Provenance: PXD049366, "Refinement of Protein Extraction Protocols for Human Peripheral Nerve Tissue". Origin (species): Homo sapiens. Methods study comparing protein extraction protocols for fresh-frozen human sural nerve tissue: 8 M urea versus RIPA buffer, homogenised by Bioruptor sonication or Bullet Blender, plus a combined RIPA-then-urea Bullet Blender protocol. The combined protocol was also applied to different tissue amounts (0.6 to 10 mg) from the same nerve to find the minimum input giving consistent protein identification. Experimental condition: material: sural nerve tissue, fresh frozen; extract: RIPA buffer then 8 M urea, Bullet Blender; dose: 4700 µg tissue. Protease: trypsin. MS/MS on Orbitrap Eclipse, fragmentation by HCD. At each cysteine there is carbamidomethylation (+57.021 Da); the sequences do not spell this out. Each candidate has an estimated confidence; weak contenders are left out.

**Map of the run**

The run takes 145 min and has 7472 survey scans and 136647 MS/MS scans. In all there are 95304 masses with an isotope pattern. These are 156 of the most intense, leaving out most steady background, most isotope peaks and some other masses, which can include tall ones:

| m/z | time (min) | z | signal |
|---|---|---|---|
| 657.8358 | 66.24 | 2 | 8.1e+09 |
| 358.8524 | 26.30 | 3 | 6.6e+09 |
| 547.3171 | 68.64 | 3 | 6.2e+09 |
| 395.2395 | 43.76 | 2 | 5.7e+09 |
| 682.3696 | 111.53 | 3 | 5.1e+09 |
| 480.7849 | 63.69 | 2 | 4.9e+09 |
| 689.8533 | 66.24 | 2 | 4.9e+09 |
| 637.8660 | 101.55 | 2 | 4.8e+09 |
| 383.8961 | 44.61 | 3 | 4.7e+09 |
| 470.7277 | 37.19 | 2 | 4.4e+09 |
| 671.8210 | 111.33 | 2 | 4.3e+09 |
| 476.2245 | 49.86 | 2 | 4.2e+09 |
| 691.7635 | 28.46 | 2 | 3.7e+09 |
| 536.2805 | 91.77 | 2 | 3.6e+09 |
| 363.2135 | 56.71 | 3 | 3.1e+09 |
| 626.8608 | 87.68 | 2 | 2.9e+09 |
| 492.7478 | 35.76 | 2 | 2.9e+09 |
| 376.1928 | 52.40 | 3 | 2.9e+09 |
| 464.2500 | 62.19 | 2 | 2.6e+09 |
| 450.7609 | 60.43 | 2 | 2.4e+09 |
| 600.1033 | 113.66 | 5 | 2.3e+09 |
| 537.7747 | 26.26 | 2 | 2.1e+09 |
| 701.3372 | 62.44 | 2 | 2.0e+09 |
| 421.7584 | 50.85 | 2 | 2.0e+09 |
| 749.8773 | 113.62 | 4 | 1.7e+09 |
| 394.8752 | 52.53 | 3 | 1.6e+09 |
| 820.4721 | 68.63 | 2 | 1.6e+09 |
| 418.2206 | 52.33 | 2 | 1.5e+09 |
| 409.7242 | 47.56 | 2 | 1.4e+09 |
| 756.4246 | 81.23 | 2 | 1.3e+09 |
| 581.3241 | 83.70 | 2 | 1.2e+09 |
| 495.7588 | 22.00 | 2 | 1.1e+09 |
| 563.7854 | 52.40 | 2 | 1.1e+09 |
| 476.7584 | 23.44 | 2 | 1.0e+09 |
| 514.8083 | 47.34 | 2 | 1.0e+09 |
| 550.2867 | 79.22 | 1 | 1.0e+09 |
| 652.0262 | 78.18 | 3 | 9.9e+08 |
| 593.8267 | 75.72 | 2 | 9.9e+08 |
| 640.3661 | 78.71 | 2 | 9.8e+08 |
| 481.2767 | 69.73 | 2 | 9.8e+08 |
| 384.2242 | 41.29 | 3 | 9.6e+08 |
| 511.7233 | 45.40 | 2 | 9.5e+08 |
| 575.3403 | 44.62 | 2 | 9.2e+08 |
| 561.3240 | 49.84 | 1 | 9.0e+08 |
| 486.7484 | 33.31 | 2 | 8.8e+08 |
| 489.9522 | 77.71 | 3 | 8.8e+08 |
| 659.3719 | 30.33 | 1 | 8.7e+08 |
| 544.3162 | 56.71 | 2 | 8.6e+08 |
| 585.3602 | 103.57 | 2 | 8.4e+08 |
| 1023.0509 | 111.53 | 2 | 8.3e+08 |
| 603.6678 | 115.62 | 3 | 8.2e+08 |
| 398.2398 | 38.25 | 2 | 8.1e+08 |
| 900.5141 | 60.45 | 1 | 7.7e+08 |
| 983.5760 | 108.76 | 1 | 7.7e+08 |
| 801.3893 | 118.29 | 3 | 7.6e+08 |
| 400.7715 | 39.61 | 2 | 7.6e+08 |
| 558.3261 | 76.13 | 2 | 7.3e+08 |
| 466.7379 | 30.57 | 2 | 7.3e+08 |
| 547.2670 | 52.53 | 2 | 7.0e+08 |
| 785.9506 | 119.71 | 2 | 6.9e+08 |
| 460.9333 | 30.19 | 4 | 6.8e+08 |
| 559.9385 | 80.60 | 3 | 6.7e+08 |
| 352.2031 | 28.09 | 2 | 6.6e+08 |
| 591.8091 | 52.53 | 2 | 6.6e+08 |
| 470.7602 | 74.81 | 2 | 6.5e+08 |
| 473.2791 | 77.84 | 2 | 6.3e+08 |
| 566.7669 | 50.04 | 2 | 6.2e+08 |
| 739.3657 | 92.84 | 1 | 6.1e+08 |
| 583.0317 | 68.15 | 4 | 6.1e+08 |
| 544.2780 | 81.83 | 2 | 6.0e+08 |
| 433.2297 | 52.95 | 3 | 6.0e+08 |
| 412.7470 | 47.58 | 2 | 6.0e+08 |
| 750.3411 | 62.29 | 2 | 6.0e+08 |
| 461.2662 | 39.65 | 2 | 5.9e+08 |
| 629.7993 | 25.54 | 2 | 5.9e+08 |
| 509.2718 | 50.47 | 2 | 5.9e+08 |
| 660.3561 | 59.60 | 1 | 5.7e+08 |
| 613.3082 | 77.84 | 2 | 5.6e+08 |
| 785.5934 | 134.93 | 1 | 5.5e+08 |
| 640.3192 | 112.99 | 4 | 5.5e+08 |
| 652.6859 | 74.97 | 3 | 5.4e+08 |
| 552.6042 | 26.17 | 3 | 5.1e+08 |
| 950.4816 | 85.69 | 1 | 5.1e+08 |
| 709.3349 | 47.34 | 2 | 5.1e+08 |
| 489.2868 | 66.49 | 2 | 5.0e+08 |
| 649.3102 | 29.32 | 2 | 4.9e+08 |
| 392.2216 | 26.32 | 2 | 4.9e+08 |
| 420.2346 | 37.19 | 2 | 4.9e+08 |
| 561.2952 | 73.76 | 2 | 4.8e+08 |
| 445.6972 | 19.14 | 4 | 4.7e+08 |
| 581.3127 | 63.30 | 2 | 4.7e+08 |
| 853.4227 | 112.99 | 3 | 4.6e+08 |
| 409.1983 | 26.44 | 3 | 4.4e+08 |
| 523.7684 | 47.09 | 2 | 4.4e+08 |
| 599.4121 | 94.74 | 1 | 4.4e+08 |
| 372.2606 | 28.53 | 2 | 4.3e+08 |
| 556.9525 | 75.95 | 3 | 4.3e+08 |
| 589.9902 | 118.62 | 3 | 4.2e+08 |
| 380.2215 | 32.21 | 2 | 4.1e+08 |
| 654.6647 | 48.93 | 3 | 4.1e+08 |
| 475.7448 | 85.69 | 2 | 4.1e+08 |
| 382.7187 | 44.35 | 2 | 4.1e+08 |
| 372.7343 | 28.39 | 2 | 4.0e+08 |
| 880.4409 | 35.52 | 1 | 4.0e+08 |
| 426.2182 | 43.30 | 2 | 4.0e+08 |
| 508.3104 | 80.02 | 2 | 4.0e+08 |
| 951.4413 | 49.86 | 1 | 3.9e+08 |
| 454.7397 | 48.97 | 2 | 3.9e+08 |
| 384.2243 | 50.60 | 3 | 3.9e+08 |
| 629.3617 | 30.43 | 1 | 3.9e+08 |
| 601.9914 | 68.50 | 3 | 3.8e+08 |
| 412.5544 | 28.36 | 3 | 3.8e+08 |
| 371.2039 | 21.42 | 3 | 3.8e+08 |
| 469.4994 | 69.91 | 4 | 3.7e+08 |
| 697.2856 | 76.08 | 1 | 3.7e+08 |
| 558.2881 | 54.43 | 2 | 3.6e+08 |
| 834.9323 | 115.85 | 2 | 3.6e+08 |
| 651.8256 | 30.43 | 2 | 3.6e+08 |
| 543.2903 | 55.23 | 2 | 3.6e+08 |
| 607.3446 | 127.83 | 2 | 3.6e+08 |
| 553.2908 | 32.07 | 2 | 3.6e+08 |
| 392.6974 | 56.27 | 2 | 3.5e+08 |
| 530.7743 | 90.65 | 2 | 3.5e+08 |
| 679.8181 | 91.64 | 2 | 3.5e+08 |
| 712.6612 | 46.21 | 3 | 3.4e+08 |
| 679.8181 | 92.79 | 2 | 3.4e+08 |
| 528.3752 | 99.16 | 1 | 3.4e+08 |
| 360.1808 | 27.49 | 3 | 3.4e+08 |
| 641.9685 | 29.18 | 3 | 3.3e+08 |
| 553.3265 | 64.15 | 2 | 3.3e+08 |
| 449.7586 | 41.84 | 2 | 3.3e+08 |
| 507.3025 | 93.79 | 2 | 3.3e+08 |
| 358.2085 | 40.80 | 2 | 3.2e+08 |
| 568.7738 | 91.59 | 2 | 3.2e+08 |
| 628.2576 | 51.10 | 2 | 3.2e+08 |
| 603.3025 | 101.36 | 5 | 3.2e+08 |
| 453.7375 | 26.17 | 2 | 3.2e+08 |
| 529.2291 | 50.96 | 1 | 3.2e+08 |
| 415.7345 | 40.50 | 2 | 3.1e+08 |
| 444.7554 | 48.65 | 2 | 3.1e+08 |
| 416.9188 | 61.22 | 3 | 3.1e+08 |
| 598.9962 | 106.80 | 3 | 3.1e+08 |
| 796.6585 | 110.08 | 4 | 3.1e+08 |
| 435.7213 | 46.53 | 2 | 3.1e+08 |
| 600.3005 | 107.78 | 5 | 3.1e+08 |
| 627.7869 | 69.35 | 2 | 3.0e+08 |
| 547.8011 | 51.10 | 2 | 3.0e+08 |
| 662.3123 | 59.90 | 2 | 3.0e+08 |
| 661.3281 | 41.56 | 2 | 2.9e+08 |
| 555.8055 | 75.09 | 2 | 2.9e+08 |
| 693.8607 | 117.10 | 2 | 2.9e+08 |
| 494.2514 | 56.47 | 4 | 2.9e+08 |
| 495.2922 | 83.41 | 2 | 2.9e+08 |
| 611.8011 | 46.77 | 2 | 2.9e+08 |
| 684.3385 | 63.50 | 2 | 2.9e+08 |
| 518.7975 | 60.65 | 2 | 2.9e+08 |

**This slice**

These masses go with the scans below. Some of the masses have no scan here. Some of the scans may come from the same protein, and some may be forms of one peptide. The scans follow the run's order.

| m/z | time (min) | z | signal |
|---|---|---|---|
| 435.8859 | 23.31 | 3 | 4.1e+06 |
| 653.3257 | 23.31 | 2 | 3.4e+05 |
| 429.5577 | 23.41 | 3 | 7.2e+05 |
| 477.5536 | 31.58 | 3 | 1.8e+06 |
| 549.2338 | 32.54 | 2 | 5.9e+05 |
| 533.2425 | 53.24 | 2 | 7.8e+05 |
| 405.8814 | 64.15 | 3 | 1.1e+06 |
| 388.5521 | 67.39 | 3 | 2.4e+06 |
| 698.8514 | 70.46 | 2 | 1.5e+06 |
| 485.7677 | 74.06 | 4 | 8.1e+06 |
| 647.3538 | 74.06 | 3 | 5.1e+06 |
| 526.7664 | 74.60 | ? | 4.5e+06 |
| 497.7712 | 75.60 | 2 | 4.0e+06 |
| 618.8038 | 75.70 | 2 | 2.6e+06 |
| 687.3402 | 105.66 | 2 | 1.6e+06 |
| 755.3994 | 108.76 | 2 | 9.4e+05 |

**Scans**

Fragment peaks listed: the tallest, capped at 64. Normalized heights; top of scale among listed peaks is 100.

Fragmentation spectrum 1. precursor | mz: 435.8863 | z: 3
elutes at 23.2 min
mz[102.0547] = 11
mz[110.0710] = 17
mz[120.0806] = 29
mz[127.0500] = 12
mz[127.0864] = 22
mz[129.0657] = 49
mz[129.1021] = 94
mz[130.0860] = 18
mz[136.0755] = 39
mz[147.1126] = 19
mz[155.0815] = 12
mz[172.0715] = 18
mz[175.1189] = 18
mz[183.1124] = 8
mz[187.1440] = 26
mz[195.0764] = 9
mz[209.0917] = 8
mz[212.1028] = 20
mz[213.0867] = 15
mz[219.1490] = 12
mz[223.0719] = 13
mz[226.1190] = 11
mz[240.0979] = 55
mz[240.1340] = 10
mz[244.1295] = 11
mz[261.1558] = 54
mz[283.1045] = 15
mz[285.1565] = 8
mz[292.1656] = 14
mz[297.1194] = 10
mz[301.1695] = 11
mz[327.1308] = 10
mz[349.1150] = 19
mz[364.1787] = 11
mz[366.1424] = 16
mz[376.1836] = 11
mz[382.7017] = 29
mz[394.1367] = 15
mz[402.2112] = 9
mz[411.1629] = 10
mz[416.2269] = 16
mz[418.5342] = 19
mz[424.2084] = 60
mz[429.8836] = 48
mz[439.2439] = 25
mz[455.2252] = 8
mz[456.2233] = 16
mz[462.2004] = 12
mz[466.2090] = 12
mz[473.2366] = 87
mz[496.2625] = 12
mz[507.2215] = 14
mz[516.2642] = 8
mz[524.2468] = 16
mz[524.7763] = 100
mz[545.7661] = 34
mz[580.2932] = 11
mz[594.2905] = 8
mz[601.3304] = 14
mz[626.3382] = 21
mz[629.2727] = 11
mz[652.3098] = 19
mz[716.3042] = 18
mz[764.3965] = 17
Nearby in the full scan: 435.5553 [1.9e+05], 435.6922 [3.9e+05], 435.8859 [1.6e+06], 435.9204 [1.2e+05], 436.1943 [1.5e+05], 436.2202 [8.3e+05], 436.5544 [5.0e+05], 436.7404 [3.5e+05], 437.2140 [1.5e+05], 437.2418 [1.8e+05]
Annotated peaks: 147.1126 -> y1 | 261.1558 -> y2 | 376.1836 -> y3 | 473.2366 -> y4 | 601.3304 -> y5 | 301.1695 -> y5²⁺ | 764.3965 -> y6 | 382.7017 -> y6²⁺ | 439.2439 -> y7²⁺ | 496.2625 -> y8²⁺ | 524.7763 -> y9²⁺ | 129.1021 -> y1-H2O | 130.0860 -> y1-NH3 | 244.1295 -> y2-NH3 | 455.2252 -> y4-H2O | 516.2642 -> y9-NH3²⁺ | 580.2932 -> y10-NH3²⁺ | 240.0979 -> b2-H2O | 297.1194 -> b3-H2O | 411.1629 -> b4-H2O | 524.2468 -> b5-H2O | 102.0547 -> a1 | 429.8836 -> prec-H2O³⁺ | 172.0715 -> int GN | 213.0867 -> int PN(deam) | 285.1565 -> int GNI | 292.1656 -> int YK | 327.1308 -> int PN(deam)N | 136.0755 -> Y immonium
Call: EQGNIYKPN(deam)NK (confidence 98%)

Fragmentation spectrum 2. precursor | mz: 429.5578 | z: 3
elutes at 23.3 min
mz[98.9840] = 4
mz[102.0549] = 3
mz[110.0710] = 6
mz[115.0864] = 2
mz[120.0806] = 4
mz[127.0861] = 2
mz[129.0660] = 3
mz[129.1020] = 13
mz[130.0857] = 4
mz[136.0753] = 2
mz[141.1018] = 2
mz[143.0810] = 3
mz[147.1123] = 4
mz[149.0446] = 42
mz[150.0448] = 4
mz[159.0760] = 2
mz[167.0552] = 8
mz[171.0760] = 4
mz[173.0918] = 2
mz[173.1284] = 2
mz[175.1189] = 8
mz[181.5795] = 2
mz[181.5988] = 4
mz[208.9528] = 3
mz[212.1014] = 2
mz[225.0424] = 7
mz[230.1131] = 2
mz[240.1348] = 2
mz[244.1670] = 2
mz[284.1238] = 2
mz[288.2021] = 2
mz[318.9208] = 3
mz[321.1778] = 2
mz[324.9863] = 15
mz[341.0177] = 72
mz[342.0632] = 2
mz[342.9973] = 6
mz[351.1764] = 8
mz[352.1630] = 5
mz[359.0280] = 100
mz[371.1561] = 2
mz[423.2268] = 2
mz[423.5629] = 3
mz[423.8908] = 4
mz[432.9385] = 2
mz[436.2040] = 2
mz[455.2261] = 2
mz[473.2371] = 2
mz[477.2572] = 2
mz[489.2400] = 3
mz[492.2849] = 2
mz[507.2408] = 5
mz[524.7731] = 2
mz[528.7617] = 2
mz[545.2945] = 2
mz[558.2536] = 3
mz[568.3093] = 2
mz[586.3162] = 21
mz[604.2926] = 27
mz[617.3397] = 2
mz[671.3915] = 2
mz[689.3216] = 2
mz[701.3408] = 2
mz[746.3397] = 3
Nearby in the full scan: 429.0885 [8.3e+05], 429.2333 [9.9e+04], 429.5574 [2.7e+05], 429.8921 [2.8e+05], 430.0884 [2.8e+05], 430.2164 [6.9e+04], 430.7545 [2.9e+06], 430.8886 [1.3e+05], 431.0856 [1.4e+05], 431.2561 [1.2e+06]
Annotated peaks: 147.1123 -> y1 | 321.1778 -> y3 | 436.2040 -> y4 | 507.2408 -> y5 | 604.2926 -> y6 | 701.3408 -> y7 | 351.1764 -> y7²⁺ | 586.3162 -> b6 | 129.1020 -> y1-H2O | 130.0857 -> y1-NH3 | 240.1348 -> b2-H2O | 568.3093 -> b6-H2O | 102.0549 -> E immonium
Call: KEGITGPPADSSK (confidence 99%)

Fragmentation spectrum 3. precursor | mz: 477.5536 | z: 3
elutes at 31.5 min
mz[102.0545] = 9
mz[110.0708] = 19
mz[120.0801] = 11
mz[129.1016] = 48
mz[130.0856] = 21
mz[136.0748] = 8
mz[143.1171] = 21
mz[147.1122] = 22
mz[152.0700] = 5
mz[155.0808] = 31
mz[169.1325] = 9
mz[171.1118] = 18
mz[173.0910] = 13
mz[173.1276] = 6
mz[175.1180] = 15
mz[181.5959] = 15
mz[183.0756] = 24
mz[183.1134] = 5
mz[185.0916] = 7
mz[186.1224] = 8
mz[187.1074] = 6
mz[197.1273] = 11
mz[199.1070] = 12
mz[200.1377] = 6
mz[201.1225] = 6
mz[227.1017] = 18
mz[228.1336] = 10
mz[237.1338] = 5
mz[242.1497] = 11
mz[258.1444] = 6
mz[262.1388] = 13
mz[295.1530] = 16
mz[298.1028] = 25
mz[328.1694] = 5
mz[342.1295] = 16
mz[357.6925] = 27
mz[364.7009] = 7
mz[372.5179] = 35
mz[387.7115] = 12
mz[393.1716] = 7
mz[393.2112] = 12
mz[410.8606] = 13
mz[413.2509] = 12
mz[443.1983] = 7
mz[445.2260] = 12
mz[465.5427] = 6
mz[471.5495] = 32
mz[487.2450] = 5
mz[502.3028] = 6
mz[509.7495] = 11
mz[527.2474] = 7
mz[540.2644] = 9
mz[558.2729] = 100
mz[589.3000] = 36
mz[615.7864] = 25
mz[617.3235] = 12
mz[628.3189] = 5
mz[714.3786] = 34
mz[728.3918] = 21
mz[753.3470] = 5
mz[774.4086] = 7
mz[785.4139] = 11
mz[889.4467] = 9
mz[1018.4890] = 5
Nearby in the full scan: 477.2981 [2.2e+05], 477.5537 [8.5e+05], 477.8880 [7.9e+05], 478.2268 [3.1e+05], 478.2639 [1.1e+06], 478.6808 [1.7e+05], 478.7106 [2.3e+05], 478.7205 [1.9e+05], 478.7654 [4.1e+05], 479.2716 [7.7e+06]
Annotated peaks: 147.1122 -> y1 | 262.1388 -> y2 | 589.3000 -> y5 | 295.1530 -> y5²⁺ | 774.4086 -> y7 | 387.7115 -> y7²⁺ | 889.4467 -> y8 | 445.2260 -> y8²⁺ | 1018.4890 -> y9 | 509.7495 -> y9²⁺ | 558.2729 -> y10²⁺ | 372.5179 -> y10³⁺ | 615.7864 -> y11²⁺ | 410.8606 -> y11³⁺ | 129.1016 -> y1-H2O | 130.0856 -> y1-NH3 | 183.0756 -> b2-H2O | 298.1028 -> b3-H2O | 102.0545 -> a1 | 173.0910 -> a2 | 471.5495 -> prec-H2O³⁺ | 169.1325 -> int PV-CO | 186.1224 -> int GK | 197.1273 -> int PV | 199.1070 -> int PE-CO | 227.1017 -> int PE | 328.1694 -> int PVM | 342.1295 -> int DPE | 443.1983 -> int PVMD | 527.2474 -> int PEDGK
Call: EADPEDGKPVMDK (confidence 99%)

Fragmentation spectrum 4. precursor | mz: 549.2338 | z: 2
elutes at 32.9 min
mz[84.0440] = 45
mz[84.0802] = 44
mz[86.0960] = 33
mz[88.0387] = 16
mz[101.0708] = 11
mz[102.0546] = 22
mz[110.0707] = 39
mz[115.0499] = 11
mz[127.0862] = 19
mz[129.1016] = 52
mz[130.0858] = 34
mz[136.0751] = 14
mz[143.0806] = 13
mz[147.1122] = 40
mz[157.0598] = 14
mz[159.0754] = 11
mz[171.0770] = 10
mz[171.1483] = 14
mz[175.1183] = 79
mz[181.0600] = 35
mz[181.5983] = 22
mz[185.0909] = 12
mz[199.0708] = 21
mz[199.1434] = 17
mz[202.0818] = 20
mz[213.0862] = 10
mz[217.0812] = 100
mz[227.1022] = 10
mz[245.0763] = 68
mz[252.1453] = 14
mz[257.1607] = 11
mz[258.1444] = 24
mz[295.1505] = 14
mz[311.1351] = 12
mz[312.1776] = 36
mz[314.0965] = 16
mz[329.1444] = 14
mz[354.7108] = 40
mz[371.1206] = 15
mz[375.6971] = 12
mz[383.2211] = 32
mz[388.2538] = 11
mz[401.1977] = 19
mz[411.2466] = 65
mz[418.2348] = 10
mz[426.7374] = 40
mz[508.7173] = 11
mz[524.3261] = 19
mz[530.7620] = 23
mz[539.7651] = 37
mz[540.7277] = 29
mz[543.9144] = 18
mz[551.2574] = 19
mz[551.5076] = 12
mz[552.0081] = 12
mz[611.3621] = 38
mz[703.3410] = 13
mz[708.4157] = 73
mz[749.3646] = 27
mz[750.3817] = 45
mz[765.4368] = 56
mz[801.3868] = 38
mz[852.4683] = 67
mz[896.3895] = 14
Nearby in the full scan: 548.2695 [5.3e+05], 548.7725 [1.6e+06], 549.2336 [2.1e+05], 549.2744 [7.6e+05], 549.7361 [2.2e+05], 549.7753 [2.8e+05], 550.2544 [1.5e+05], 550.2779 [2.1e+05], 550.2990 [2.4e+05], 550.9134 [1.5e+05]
Annotated peaks: 147.1122 -> y1 | 388.2538 -> y3 | 896.3895 -> y7 | 202.0818 -> b2 | 129.1016 -> y1-H2O | 130.0858 -> y1-NH3 | 257.1607 -> y2-H2O | 258.1444 -> y2-NH3 | 84.0440 -> Q-NH3 immonium | 84.0802 -> K-NH3 immonium | 86.0960 -> L/I immonium | 88.0387 -> D immonium | 101.0708 -> Q immonium
Call: SNM(ox)DDMLQK (confidence 40%) or SNMDDM(ox)LQK (confidence 30%)
The peaks do not settle the modification site.

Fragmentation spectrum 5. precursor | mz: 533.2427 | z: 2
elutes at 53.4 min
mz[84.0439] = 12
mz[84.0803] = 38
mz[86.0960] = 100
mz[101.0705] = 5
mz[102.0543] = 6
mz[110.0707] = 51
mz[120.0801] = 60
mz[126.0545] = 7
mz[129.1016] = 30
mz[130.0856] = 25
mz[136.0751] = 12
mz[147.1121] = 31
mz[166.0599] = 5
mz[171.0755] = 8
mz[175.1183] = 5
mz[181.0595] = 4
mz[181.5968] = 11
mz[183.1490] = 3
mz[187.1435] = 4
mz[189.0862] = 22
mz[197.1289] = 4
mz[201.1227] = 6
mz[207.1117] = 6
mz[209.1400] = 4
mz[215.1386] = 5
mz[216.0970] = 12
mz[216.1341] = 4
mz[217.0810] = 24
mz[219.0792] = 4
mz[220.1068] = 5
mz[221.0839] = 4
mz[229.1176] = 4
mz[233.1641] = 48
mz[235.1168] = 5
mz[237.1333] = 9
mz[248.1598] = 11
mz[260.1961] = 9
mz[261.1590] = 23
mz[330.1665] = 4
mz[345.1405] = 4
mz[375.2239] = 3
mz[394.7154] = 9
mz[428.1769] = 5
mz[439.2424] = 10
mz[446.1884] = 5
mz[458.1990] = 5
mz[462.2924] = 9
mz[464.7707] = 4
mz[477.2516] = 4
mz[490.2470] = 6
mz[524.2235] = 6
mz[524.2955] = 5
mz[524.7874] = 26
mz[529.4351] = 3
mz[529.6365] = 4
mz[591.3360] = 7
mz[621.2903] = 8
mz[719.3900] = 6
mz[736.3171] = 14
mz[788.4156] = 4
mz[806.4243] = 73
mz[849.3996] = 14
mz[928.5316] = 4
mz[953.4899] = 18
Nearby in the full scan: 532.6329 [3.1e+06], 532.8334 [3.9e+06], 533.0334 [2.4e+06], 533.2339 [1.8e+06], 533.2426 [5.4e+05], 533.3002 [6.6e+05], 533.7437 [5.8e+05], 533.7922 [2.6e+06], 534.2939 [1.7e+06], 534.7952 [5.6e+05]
Annotated peaks: 147.1121 -> y1 | 260.1961 -> y2 | 375.2239 -> y3 | 490.2470 -> y4 | 621.2903 -> y5 | 736.3171 -> y6 | 849.3996 -> y7 | 217.0810 -> b2 | 330.1665 -> b3 | 129.1016 -> y1-H2O | 130.0856 -> y1-NH3 | 189.0862 -> a2 | 84.0439 -> E-H2O immonium | 84.0803 -> K-NH3 immonium | 86.0960 -> L/I immonium | 102.0543 -> E immonium
Call: SEIDMN(deam)DIK (confidence 99%)

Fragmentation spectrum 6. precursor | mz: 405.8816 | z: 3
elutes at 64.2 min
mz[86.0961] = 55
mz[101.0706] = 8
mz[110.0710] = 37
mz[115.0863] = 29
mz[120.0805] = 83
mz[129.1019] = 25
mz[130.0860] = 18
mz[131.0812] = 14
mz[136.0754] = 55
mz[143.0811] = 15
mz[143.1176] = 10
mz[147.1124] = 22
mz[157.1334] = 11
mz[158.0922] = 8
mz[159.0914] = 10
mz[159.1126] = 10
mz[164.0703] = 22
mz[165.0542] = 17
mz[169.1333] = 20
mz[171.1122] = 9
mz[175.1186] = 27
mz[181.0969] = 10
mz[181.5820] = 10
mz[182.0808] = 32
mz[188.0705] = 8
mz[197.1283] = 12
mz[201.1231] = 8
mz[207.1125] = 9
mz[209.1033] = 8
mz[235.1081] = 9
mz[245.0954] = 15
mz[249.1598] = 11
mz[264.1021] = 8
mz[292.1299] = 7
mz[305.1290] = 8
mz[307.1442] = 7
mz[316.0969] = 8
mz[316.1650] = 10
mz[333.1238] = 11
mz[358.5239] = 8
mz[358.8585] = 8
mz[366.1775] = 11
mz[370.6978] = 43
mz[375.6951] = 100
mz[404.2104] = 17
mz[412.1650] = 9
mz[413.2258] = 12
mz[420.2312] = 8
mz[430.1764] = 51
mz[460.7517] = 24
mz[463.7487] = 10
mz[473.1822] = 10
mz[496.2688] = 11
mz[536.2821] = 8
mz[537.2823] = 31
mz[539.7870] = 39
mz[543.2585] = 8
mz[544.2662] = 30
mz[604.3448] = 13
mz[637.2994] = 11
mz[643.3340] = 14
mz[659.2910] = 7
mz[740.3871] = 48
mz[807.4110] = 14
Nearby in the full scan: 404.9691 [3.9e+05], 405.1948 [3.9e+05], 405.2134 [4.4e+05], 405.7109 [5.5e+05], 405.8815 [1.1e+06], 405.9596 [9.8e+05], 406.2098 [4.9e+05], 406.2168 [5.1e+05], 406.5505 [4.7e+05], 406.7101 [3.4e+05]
Annotated peaks: 175.1186 -> y1 | 413.2258 -> y3 | 544.2662 -> y4 | 643.3340 -> y5 | 740.3871 -> y6 | 370.6978 -> y6²⁺ | 420.2312 -> y7²⁺ | 463.7487 -> y8²⁺ | 537.2823 -> y9²⁺ | 358.5239 -> y9³⁺ | 143.0811 -> b2 | 158.0922 -> y1-NH3 | 115.0863 -> a2 | 110.0710 -> H immonium | 120.0805 -> F immonium | 358.8585 -> y9³⁺+i
Call: AAFSVPVMTHR (confidence 99%)

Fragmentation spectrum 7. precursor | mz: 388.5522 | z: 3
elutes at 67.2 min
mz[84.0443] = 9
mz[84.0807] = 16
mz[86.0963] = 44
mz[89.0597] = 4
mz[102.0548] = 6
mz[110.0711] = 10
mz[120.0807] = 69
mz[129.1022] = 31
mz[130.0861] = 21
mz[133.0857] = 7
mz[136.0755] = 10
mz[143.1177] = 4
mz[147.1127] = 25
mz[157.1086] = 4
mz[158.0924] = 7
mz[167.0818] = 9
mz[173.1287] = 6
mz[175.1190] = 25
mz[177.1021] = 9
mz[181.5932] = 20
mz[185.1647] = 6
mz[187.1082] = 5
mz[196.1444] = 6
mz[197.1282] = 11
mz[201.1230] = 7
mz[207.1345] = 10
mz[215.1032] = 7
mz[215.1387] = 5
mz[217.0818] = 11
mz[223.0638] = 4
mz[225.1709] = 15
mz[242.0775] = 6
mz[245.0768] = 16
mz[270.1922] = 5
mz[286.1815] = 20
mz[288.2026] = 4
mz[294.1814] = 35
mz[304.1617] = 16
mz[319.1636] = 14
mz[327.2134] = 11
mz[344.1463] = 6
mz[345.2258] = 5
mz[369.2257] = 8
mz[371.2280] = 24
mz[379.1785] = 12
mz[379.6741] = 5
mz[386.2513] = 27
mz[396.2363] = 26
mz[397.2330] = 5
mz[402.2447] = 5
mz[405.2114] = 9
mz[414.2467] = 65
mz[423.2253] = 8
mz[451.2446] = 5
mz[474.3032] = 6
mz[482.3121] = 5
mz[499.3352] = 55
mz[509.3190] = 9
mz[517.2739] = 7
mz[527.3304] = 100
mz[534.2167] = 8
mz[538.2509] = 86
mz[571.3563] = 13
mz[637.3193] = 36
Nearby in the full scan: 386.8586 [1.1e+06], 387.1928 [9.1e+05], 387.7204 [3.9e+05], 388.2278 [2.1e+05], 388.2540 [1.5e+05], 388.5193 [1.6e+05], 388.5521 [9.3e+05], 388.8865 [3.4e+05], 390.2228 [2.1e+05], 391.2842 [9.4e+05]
Annotated peaks: 147.1127 -> y1 | 294.1814 -> y2 | 423.2253 -> y3 | 538.2509 -> y4 | 637.3193 -> y5 | 319.1636 -> y5²⁺ | 270.1922 -> b2 | 327.2134 -> b3 | 414.2467 -> b4 | 527.3304 -> b5 | 129.1022 -> y1-H2O | 130.0861 -> y1-NH3 | 405.2114 -> y3-H2O | 396.2363 -> b4-H2O | 509.3190 -> b5-H2O | 386.2513 -> a4 | 499.3352 -> a5 | 173.1287 -> int SL-CO | 187.1082 -> int VD-CO | 201.1230 -> int SL | 215.1032 -> int VD | 217.0818 -> int DE-CO | 245.0768 -> int DE | 344.1463 -> int VDE | 371.2280 -> int LGSL | 84.0443 -> E-H2O immonium | 84.0807 -> K-NH3 immonium | 86.0963 -> L/I immonium | 102.0548 -> E immonium | 120.0807 -> F immonium
Call: RLGSLVDEFK (confidence 99%)

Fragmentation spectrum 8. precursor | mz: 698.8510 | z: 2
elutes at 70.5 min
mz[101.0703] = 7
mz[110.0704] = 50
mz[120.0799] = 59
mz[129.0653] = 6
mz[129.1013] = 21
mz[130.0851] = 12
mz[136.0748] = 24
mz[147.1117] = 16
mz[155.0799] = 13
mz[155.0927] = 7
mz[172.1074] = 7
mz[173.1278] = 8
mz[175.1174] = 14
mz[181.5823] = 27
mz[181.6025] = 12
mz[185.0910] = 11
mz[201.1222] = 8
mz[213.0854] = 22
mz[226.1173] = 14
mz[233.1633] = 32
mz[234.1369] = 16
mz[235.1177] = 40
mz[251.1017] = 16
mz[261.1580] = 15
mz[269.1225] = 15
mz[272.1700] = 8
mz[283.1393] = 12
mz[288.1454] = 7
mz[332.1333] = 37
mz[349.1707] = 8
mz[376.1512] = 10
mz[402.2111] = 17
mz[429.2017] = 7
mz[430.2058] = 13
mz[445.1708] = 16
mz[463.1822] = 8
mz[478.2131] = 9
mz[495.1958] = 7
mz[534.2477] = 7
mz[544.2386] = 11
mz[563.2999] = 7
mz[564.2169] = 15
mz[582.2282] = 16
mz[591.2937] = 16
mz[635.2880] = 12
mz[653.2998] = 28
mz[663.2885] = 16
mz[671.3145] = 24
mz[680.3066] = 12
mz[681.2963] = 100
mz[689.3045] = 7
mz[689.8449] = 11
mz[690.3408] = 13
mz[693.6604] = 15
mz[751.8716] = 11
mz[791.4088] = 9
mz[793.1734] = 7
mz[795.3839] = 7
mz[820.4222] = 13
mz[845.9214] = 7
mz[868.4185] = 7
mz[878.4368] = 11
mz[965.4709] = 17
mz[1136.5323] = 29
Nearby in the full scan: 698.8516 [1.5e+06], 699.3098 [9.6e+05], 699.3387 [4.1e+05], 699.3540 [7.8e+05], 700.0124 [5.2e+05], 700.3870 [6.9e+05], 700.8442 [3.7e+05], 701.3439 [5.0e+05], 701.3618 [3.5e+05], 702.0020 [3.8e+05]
Annotated peaks: 147.1117 -> y1 | 349.1707 -> y3 | 478.2131 -> y4 | 591.2937 -> y5 | 791.4088 -> y7 | 878.4368 -> y8 | 965.4709 -> y9 | 1136.5323 -> y11 | 261.1580 -> b2 | 129.1013 -> y1-H2O | 130.0851 -> y1-NH3 | 233.1633 -> a2 | 689.8449 -> prec-H2O²⁺ | 120.0799 -> F immonium | 690.3408 -> prec-H2O²⁺+i
Call: LFGNSSTVLEDSK (confidence 99%)

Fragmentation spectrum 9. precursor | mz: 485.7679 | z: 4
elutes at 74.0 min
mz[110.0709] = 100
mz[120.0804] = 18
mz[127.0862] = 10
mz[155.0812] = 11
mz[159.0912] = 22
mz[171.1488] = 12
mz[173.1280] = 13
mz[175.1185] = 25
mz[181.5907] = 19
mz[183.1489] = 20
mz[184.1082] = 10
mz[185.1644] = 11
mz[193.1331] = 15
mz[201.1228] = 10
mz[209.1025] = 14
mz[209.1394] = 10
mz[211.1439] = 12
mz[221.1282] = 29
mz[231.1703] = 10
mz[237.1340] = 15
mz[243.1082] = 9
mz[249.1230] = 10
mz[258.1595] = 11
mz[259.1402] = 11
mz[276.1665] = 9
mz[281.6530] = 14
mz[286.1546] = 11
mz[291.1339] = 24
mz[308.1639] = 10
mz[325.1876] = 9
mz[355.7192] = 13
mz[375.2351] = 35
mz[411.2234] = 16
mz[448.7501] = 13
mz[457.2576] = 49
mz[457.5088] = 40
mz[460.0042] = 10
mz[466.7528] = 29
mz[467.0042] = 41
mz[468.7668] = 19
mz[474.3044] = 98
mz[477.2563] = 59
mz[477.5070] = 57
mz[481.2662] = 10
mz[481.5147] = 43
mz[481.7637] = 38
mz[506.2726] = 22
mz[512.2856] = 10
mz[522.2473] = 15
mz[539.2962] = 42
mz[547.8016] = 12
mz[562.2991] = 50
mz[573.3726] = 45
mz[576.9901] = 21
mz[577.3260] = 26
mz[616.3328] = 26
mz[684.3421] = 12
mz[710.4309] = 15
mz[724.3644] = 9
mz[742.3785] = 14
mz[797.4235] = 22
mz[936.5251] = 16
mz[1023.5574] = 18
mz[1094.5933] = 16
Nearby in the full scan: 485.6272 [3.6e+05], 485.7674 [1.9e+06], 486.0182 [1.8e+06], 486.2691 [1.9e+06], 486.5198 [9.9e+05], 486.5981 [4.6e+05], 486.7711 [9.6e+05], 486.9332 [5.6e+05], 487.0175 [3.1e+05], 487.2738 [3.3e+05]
Annotated peaks: 175.1185 -> y1 | 276.1665 -> y2 | 375.2351 -> y3 | 474.3044 -> y4 | 573.3726 -> y5 | 710.4309 -> y6 | 355.7192 -> y6²⁺ | 936.5251 -> y8 | 468.7668 -> y8²⁺ | 1023.5574 -> y9 | 512.2856 -> y9²⁺ | 1094.5933 -> y10 | 547.8016 -> y10²⁺ | 616.3328 -> y11²⁺ | 411.2234 -> y11³⁺ | 506.2726 -> y13³⁺ | 539.2962 -> y14³⁺ | 576.9901 -> y15³⁺ | 457.2576 -> y16⁴⁺ | 325.1876 -> b3 | 684.3421 -> b12²⁺ | 258.1595 -> y2-H2O | 259.1402 -> y2-NH3 | 308.1639 -> b3-NH3 | 184.1082 -> a2 | 481.2662 -> prec-H2O⁴⁺ | 481.5147 -> prec-NH3⁴⁺ | 173.1280 -> int VT-CO | 183.1489 -> int PL-CO | 201.1228 -> int VT | 209.1025 -> int HA | 209.1394 -> int VH-CO | 211.1439 -> int PL | 237.1340 -> int VH | 286.1546 -> int VW | 562.2991 -> int PEHVV | 110.0709 -> H immonium | 159.0912 -> W immonium | 457.5088 -> y16⁴⁺+i | 481.7637 -> prec-NH3⁴⁺+i | 577.3260 -> y15³⁺+i
Call: NPLVWVHASPEHVVVTR (confidence 99%)

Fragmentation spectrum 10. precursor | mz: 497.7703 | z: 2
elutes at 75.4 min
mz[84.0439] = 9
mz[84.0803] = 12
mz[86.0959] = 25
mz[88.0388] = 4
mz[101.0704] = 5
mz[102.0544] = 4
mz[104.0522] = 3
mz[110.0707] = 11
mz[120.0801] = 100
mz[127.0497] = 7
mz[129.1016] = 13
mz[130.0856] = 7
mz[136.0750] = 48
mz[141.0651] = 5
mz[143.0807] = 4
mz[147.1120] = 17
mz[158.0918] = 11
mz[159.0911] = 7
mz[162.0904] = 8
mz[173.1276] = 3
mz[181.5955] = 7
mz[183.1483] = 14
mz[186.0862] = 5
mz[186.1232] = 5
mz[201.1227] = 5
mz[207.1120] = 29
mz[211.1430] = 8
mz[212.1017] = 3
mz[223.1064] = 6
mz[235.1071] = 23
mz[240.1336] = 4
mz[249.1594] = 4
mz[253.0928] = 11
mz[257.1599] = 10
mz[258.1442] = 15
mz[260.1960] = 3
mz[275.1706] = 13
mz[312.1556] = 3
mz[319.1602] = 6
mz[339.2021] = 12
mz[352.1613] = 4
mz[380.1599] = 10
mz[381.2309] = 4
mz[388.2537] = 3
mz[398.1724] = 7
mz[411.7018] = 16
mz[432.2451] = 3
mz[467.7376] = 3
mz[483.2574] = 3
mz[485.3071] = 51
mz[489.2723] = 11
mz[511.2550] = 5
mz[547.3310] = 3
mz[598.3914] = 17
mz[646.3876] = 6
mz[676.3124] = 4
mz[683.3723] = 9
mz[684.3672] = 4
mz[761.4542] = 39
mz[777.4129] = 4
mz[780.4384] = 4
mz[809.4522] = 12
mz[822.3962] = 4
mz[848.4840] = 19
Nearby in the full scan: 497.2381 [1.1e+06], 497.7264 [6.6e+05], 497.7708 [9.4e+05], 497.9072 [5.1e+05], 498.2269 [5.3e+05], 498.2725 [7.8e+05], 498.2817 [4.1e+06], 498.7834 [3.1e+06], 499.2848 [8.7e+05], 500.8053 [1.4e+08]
Annotated peaks: 147.1120 -> y1 | 260.1960 -> y2 | 646.3876 -> y5 | 809.4522 -> y6 | 186.0862 -> b2 | 129.1016 -> y1-H2O | 130.0856 -> y1-NH3 | 158.0918 -> a2 | 84.0803 -> K-NH3 immonium | 86.0959 -> L/I immonium | 136.0750 -> Y immonium | 159.0911 -> W immonium
Call: NAYVWTLK (confidence 99%)
Likely co-fragmented peptide: FSYLPIQK/2 at m/z 498.28, with 235.1071 -> b2 | 275.1706 -> y2 | 388.2537 -> y3 | 398.1724 -> b3 | 485.3071 -> y4 | 511.2550 -> b4 | 598.3914 -> y5 | 761.4542 -> y6 | 848.4840 -> y7

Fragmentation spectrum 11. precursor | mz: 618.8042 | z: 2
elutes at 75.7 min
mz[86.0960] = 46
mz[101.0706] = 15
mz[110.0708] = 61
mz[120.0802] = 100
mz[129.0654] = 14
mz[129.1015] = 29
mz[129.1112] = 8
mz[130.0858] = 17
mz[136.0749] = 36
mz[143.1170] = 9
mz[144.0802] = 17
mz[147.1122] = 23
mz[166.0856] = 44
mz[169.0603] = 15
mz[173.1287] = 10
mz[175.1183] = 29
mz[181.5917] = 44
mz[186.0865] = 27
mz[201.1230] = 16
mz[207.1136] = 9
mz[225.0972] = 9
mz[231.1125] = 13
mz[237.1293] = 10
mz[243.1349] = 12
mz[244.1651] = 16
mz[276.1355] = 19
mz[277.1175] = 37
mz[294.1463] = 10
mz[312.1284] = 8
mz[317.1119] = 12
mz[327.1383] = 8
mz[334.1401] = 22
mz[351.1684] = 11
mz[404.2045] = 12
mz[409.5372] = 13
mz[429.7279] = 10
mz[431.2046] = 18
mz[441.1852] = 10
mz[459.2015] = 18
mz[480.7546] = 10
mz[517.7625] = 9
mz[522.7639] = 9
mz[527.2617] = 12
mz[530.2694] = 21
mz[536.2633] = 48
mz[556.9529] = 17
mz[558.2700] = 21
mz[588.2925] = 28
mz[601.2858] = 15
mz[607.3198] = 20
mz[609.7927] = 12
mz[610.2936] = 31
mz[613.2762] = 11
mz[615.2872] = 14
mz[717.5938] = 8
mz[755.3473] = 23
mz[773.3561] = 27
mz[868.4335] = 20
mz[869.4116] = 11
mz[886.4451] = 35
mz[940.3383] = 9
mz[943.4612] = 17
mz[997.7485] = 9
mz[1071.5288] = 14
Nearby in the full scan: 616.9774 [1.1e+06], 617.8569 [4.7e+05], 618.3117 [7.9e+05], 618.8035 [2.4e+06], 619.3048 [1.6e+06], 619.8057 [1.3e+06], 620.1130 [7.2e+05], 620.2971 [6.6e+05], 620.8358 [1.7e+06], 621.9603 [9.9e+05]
Annotated peaks: 166.0856 -> y1 | 294.1463 -> y2 | 351.1684 -> y3 | 459.2015 -> b4 | 558.2700 -> b5 | 615.2872 -> b6 | 773.3561 -> b8 | 886.4451 -> b9 | 943.4612 -> b10 | 1071.5288 -> b11 | 536.2633 -> b11²⁺ | 276.1355 -> y2-H2O | 277.1175 -> y2-NH3 | 334.1401 -> y3-NH3 | 441.1852 -> b4-H2O | 755.3473 -> b8-H2O | 868.4335 -> b9-H2O | 527.2617 -> b11-H2O²⁺ | 207.1136 -> a2 | 431.2046 -> a4 | 609.7927 -> prec-H2O²⁺ | 610.2936 -> prec-NH3²⁺ | 186.0865 -> int GQ | 225.0972 -> int SH | 86.0960 -> L/I immonium | 101.0706 -> Q immonium | 110.0708 -> H immonium | 120.0802 -> F immonium
Call: FSSHVGGTLGQF (confidence 99%)

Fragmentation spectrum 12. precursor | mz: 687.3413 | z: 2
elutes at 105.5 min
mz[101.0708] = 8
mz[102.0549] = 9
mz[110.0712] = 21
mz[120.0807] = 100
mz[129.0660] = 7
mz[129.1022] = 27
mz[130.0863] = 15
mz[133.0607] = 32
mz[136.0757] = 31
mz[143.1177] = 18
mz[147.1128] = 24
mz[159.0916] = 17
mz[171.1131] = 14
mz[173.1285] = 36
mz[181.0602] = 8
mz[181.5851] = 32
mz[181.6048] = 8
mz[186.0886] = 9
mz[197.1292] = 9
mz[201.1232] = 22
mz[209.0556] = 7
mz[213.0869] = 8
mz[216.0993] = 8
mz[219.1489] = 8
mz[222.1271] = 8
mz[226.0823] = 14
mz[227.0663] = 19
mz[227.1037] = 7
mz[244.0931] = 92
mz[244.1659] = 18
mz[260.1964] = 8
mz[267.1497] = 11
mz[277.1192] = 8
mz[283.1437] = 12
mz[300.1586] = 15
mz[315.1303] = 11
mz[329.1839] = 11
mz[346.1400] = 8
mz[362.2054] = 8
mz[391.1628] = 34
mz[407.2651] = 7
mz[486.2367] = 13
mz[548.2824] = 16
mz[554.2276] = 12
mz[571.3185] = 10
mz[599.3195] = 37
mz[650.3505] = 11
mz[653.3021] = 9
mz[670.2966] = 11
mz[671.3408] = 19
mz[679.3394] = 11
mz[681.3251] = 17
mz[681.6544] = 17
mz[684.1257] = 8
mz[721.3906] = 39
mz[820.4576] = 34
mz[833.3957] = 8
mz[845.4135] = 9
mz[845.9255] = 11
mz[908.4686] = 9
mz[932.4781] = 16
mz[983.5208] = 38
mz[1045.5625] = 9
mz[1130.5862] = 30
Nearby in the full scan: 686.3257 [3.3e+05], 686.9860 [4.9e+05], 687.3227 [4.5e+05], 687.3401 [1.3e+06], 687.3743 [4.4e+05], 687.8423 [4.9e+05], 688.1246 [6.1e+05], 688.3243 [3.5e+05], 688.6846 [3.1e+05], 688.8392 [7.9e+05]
Annotated peaks: 147.1128 -> y1 | 260.1964 -> y2 | 407.2651 -> y3 | 650.3505 -> y5 | 721.3906 -> y6 | 820.4576 -> y7 | 983.5208 -> y8 | 1130.5862 -> y9 | 244.0931 -> b2 | 391.1628 -> b3 | 554.2276 -> b4 | 653.3021 -> b5 | 129.1022 -> y1-H2O | 130.0863 -> y1-NH3 | 226.0823 -> b2-H2O | 227.0663 -> b2-NH3 | 216.0993 -> a2 | 143.1177 -> int VA-CO | 171.1131 -> int VA | 186.0886 -> int AN | 277.1192 -> int EF | 315.1303 -> int ANE | 101.0708 -> Q immonium | 102.0549 -> E immonium | 120.0807 -> F immonium | 136.0757 -> Y immonium
Call: DQFYVANEFLK (confidence 99%)

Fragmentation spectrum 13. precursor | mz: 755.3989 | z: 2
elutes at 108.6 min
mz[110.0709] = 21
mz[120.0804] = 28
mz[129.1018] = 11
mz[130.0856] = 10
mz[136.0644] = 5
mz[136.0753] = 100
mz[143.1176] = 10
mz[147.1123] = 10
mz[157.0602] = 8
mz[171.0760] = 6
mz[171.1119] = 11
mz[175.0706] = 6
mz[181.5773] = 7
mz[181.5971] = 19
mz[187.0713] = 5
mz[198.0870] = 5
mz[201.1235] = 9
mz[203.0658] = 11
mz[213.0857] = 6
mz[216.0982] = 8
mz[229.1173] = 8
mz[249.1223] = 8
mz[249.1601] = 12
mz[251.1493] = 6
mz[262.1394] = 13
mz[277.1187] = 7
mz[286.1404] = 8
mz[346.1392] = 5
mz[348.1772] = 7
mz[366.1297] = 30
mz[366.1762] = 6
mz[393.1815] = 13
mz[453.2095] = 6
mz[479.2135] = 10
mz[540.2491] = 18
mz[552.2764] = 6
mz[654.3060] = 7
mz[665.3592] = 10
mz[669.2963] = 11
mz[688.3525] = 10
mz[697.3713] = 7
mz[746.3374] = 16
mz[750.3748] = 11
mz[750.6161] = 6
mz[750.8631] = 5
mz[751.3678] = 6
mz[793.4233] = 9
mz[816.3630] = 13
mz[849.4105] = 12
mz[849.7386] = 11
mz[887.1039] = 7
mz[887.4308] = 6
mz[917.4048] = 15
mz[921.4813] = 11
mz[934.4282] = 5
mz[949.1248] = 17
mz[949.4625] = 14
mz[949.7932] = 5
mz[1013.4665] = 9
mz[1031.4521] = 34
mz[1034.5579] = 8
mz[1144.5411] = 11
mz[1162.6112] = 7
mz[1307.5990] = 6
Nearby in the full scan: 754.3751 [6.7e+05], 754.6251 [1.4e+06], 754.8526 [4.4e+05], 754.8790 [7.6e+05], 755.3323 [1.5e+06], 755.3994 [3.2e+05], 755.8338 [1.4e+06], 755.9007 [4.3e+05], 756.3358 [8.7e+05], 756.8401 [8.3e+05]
Annotated peaks: 348.1772 -> y3 | 251.1493 -> b2 | 366.1762 -> b3 | 453.2095 -> b4 | 552.2764 -> b5 | 665.3592 -> b6 | 793.4233 -> b7 | 921.4813 -> b8 | 1034.5579 -> b9 | 1162.6112 -> b10 | 229.1173 -> y2-H2O | 688.3525 -> b12-NH3²⁺ | 110.0709 -> H immonium
Call: HLDSVLQQLQTEV (confidence 99%)

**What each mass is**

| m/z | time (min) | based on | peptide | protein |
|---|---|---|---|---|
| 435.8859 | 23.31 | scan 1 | EQGNIYKPN(deam)NK | CAV1 |
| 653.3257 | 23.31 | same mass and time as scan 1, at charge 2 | EQGNIYKPN(deam)NK | CAV1 |
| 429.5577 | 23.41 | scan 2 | KEGITGPPADSSK | CAST |
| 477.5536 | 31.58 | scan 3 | EADPEDGKPVMDK | CAST |
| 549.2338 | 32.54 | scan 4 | SNM(ox)DDMLQK (only a guess) | COL15A1, if the peptide is right |
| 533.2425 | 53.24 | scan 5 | SEIDMN(deam)DIK | ANXA1 |
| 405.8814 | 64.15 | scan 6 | AAFSVPVMTHR | COL15A1 |
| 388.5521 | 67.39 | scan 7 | RLGSLVDEFK | XRCC6 |
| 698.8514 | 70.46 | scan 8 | LFGNSSTVLEDSK | SAA4 |
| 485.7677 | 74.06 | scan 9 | NPLVWVHASPEHVVVTR | ITIH4 |
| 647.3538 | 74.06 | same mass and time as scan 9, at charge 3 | NPLVWVHASPEHVVVTR | ITIH4 |
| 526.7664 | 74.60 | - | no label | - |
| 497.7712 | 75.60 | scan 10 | NAYVWTLK | ARPC1B |
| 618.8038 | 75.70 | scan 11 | FSSHVGGTLGQF | ITIH4 |
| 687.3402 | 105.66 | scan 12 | DQFYVANEFLK | FGL2 |
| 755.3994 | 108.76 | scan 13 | HLDSVLQQLQTEV | IGFBP6 |

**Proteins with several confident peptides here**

- Scans 2 and 3: 2 peptides of Calpastatin (CAST, P20810). These scans cover residues 212-224 and 445-457 of its 708 residues.
- Scans 9 and 11: 2 peptides of Inter-alpha-trypsin inhibitor heavy chain H4 (ITIH4, Q14624). These scans cover residues 789-805 and 867-878 of its 930 residues.